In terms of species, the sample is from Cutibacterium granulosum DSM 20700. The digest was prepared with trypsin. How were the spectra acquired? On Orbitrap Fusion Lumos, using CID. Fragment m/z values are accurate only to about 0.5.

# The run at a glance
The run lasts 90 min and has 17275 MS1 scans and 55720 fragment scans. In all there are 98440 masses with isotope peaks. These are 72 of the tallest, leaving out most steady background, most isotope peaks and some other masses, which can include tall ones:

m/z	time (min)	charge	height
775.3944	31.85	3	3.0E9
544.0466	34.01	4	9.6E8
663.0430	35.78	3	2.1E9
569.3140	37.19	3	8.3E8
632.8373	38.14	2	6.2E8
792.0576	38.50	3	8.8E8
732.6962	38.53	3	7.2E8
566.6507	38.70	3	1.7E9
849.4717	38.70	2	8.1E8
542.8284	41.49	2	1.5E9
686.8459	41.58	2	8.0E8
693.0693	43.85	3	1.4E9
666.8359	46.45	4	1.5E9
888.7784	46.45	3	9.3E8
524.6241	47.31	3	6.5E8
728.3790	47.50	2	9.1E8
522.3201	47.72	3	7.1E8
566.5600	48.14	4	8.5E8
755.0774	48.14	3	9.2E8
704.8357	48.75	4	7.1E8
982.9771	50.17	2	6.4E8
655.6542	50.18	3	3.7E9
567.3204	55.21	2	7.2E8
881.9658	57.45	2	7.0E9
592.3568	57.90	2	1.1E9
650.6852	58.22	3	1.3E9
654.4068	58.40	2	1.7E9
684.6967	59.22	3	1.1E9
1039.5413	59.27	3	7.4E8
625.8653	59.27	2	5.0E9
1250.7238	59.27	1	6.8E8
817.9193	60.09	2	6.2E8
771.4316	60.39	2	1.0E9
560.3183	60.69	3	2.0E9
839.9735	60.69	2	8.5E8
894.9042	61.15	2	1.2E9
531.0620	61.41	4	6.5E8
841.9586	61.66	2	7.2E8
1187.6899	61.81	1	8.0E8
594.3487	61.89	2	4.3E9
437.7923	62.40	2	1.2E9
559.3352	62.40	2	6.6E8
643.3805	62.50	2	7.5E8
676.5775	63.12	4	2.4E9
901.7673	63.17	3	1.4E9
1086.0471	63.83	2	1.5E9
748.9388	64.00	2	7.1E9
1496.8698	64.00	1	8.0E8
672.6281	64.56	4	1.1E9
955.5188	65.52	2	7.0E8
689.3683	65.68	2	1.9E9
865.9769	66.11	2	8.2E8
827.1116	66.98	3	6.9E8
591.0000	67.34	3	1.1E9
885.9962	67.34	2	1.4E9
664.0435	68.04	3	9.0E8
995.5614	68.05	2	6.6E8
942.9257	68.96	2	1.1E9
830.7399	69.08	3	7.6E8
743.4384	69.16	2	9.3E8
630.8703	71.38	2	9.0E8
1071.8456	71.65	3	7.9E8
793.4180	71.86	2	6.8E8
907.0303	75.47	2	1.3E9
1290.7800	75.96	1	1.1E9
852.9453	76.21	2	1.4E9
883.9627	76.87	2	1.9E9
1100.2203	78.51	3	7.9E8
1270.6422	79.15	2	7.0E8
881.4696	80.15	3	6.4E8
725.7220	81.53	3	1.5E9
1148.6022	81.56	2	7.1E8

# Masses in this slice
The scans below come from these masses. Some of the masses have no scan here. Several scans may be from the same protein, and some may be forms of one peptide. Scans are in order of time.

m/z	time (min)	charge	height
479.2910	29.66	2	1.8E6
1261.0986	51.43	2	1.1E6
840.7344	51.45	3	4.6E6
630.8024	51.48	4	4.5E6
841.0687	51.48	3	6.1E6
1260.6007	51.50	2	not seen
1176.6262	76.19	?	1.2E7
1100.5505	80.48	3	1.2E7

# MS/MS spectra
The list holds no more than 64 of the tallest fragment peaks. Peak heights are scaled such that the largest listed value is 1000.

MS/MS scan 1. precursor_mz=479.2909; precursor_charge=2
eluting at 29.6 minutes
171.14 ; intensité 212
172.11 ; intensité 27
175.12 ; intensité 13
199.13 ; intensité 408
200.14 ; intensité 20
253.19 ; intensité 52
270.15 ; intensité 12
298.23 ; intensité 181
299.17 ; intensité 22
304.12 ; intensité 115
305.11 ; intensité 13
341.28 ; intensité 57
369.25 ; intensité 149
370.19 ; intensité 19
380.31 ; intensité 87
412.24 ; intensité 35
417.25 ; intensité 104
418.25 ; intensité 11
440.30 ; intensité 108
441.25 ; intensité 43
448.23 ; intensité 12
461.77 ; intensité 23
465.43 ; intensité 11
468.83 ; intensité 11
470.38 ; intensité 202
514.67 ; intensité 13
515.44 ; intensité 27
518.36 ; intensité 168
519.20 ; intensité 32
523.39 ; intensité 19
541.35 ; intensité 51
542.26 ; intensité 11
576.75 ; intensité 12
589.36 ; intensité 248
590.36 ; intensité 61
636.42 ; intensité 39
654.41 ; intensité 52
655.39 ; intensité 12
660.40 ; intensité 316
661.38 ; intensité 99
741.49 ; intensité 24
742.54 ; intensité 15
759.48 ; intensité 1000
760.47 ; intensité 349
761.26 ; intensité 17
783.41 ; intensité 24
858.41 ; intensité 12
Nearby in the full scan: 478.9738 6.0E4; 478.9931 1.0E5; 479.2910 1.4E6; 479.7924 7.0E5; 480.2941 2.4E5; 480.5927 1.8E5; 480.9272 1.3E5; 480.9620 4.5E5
Assignment: VVVAATLER (confident)
Source protein: Ribosome-binding factor A (rbfA, U1GEY0)
Fragment ions: a2 (171.14), y1 (175.12), b2 (199.13), b3 (298.23), y2 (304.12), a4 (341.28), b4 (369.25), b4 isotope (370.19), y7(2+) (380.31), a5 (412.24), y3 (417.25), y3 isotope (418.25), b5 (440.30), b5 isotope (441.25), p-H2O(2+) (470.38), y4 (518.36), y4 isotope (519.20), b6 (541.35), b6 isotope (542.26), y5 (589.36), y5 isotope (590.36), b7-H2O (636.42), b7 (654.41), b7 isotope (655.39), y6 (660.40), y6 isotope (661.38), y7-H2O (741.49), y7-H2O isotope (742.54), y7 (759.48), y7 isotope (760.47), b8 (783.41)

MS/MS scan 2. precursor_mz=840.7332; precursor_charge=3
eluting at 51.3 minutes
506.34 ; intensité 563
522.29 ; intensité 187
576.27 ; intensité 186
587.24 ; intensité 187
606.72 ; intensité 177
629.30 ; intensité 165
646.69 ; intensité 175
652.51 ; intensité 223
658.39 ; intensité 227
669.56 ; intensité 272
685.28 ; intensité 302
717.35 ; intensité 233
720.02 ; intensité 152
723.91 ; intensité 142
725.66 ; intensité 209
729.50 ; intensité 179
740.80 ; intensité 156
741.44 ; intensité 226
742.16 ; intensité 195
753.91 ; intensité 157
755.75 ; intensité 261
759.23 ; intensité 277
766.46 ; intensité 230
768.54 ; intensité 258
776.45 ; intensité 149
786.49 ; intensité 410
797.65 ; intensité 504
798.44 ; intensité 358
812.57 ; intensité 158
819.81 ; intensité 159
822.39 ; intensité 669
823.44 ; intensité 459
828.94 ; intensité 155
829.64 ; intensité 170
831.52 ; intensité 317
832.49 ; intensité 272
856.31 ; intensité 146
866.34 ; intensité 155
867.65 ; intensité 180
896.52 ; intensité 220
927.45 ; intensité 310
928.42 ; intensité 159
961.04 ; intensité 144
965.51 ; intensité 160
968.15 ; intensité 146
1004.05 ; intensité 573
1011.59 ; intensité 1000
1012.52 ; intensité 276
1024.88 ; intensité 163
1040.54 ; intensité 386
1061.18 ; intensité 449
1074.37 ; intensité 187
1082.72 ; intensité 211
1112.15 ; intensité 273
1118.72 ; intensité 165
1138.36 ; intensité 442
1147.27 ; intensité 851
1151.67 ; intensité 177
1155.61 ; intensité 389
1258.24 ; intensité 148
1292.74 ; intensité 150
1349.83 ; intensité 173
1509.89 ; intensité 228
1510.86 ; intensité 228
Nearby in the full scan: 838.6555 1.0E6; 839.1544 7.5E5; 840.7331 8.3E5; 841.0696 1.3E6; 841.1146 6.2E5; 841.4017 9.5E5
Assignment: NIATDHGFTLTGHDIELYGTC[Carbamidomethyl]GK (confident)
Source protein: Peptide ABC transporter substrate-binding protein (L860_05360, A0A9X5LU66)
Fragment ions: y5 (522.29), y11(2+) (646.69), y18(3+) (669.56), y6 (685.28), b20(3+) (720.02), b14(2+) (740.80), b15(2+) (797.65), y7 (798.44), b8 (856.31), y8 (927.45), y8 isotope (928.42), y9 (1040.54), y19(2+) (1061.18), y21(2+) (1147.27), y10 (1155.61), y11 (1292.74)

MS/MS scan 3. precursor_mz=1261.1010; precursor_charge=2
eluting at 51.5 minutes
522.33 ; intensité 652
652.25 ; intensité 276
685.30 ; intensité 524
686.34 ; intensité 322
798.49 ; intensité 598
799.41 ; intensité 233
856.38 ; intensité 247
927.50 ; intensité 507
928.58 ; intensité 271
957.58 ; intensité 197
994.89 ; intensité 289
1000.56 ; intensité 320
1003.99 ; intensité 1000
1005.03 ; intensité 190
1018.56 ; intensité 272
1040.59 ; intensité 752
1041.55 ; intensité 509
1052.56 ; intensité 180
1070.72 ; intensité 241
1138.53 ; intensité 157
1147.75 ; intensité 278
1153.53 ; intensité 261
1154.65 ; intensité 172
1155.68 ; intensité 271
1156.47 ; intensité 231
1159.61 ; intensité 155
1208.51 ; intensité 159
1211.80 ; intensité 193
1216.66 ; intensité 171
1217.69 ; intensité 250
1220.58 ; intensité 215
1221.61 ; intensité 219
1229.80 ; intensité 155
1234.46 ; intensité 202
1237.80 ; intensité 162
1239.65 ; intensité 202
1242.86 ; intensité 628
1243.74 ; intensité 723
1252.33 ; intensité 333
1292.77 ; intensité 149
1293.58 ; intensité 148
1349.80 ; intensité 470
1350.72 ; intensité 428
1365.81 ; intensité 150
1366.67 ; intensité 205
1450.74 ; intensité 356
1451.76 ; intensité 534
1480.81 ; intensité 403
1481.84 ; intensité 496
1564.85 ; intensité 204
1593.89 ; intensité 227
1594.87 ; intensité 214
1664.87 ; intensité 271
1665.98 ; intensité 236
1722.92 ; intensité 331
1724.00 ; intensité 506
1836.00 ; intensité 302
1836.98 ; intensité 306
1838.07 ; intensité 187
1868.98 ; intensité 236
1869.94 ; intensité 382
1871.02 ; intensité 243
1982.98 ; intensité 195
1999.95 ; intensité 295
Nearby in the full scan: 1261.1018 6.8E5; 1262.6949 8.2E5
Assignment: NIATDHGFTLTGHDIELYGTC[Carbamidomethyl]GK picked at isotope +1 (confident)
Source protein: Peptide ABC transporter substrate-binding protein (L860_05360, A0A9X5LU66)
Fragment ions: y5 (522.33), b6 (652.25), y6 (685.30), y7 (798.49), y7 isotope (799.41), b8 (856.38), y8 (927.50), y8 isotope (928.58), b9 (957.58), y9 (1040.59), y9 isotope (1041.55), b10-H2O (1052.56), b10 (1070.72), y10 (1155.68), y11 (1292.77), y11 isotope (1293.58), y12 (1349.80), y12 isotope (1350.72), b13 (1365.81), y13 (1450.74), b14 (1480.81), b15 (1593.89), b15 isotope (1594.87), y15 (1664.87), y15 isotope (1665.98), b16 (1722.92), b17 (1836.00), b17 isotope (1836.98), y17 (1868.98)

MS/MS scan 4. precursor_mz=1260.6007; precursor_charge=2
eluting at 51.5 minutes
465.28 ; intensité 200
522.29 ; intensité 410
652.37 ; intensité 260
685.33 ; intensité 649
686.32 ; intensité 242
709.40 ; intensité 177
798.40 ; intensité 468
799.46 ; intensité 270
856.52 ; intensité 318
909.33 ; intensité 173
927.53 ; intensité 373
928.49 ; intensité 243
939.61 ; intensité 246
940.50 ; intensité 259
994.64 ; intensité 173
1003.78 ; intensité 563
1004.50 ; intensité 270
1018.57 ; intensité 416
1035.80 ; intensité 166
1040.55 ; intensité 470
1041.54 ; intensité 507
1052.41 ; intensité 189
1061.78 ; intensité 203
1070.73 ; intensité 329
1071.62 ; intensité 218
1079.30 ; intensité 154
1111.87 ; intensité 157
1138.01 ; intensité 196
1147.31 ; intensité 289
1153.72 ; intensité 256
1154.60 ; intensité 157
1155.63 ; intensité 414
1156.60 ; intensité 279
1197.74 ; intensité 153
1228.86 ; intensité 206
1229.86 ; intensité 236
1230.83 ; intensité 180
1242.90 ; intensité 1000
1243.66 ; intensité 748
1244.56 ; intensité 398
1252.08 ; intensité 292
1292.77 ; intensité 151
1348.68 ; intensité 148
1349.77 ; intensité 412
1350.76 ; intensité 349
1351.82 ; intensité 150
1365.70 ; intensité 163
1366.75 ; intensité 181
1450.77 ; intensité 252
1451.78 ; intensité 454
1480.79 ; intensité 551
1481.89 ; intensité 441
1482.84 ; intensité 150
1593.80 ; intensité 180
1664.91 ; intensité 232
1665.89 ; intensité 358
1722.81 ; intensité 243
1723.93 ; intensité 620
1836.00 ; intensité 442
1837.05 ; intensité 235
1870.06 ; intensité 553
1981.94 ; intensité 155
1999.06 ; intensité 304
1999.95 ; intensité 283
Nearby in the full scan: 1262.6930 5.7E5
The same neutral mass as scan 2, in a different charge state and at about the same time. Shared peaks include that scan's y5, y6, y7, y8, y9, y10, y11 and y21(2+).
Assignment: NIATDHGFTLTGHDIELYGTC[Carbamidomethyl]GK (confident)
Source protein: Peptide ABC transporter substrate-binding protein (L860_05360, A0A9X5LU66)
Fragment ions: y4 (465.28), y5 (522.29), b6 (652.37), y6 (685.33), y6 isotope (686.32), b7 (709.40), y7 (798.40), y7 isotope (799.46), b8 (856.52), y8 (927.53), y8 isotope (928.49), b9-H2O (939.61), b9-NH3 (940.50), y18-H2O(2+) (994.64), y18(2+) (1003.78), y9 (1040.55), b10 (1070.73), b10 isotope (1071.62), b20(2+) (1079.30), y20(2+) (1111.87), y21(2+) (1147.31), b11-H2O (1153.72), y10 (1155.63), y10 isotope (1156.60), y11 (1292.77), b13-NH3 (1348.68), y12 (1349.77), y12 isotope (1350.76), b13 (1365.70), y13 (1450.77), b14 (1480.79), b14 isotope (1481.89), b15 (1593.80), y15 (1664.91), b16 (1722.81), b17 (1836.00), b17 isotope (1837.05), b18-NH3 (1981.94), b18 (1999.06), b18 isotope (1999.95)

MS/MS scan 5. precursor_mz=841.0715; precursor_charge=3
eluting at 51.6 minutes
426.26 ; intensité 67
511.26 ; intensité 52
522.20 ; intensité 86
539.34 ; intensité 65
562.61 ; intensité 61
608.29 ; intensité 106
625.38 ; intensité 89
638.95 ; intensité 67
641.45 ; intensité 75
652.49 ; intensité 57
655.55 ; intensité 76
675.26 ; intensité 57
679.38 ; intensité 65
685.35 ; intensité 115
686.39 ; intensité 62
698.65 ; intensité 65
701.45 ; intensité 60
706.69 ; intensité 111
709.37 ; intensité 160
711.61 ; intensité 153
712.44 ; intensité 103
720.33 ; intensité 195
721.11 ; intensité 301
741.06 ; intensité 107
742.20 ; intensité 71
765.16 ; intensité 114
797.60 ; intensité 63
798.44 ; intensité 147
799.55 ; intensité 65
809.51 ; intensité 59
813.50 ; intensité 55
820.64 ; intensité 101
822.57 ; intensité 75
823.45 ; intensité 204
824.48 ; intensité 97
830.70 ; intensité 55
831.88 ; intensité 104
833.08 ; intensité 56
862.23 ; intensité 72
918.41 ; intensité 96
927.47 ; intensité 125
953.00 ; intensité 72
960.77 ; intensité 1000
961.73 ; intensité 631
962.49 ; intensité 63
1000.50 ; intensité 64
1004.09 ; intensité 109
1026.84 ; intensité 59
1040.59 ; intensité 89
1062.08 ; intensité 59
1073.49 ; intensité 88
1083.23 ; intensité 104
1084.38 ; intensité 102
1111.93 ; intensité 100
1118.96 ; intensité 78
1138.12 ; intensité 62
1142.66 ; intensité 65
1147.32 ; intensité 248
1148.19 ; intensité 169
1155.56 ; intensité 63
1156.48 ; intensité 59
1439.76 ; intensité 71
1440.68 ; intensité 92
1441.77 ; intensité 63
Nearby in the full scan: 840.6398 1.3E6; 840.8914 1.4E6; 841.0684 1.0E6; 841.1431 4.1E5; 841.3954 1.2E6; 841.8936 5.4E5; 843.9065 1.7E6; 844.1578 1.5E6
Assignment: NIATDHGFTLTGHDIELYGTC[Carbamidomethyl]GK picked at isotope +1 (confident)
Source protein: Peptide ABC transporter substrate-binding protein (L860_05360, A0A9X5LU66)
Fragment ions: y5 (522.20), b6 (652.49), y6 (685.35), y6 isotope (686.39), b7 (709.37), b14(2+) (741.06), y21(3+) (765.16), b15(2+) (797.60), y7 (798.44), y7 isotope (799.55), b16(2+) (862.23), b17(2+) (918.41), y8 (927.47), y9 (1040.59), y20(2+) (1111.93), y21(2+) (1147.32), y10 (1155.56)

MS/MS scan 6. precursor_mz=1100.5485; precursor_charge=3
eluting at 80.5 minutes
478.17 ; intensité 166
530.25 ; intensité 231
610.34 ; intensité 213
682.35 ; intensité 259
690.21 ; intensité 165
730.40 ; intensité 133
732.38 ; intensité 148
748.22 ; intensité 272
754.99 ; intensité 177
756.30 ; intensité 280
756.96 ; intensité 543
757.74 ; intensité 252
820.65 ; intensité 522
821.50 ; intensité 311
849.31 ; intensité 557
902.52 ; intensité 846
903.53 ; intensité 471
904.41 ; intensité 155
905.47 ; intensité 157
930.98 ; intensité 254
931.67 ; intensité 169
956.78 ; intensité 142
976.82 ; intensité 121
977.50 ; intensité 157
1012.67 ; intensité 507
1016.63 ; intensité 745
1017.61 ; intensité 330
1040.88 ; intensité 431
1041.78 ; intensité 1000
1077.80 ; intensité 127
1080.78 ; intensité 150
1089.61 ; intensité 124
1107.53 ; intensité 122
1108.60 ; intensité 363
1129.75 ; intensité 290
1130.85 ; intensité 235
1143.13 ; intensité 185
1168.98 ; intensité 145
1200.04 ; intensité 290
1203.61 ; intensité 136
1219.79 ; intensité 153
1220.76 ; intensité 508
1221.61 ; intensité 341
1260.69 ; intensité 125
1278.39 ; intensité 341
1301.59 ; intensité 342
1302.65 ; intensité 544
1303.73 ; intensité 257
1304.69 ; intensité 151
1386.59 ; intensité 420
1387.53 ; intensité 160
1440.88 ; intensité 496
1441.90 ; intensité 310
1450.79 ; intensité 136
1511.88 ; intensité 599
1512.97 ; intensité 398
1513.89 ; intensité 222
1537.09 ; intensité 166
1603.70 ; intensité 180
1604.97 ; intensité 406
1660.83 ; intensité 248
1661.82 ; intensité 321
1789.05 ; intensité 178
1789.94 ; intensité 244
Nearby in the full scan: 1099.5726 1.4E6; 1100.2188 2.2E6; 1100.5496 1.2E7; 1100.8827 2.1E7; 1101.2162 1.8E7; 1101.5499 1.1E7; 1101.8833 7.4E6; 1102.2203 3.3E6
Assignment: unassigned

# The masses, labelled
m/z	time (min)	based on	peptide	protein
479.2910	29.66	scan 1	VVVAATLER	rbfA
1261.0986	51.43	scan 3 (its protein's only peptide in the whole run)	NIATDHGFTLTGHDIELYGTC[Carbamidomethyl]GK picked at isotope +1	Peptide ABC transporter substrate-binding protein (A0A9X5LU66) (rests on one peptide)
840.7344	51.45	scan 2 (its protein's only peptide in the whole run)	NIATDHGFTLTGHDIELYGTC[Carbamidomethyl]GK	Peptide ABC transporter substrate-binding protein (A0A9X5LU66) (rests on one peptide)
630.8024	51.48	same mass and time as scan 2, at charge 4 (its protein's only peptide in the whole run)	NIATDHGFTLTGHDIELYGTC[Carbamidomethyl]GK	Peptide ABC transporter substrate-binding protein (A0A9X5LU66) (rests on one peptide)
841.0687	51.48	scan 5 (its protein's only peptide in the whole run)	NIATDHGFTLTGHDIELYGTC[Carbamidomethyl]GK picked at isotope +1	Peptide ABC transporter substrate-binding protein (A0A9X5LU66) (rests on one peptide)
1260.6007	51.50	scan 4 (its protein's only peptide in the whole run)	NIATDHGFTLTGHDIELYGTC[Carbamidomethyl]GK	Peptide ABC transporter substrate-binding protein (A0A9X5LU66) (rests on one peptide)
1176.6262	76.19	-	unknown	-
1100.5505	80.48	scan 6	unknown	-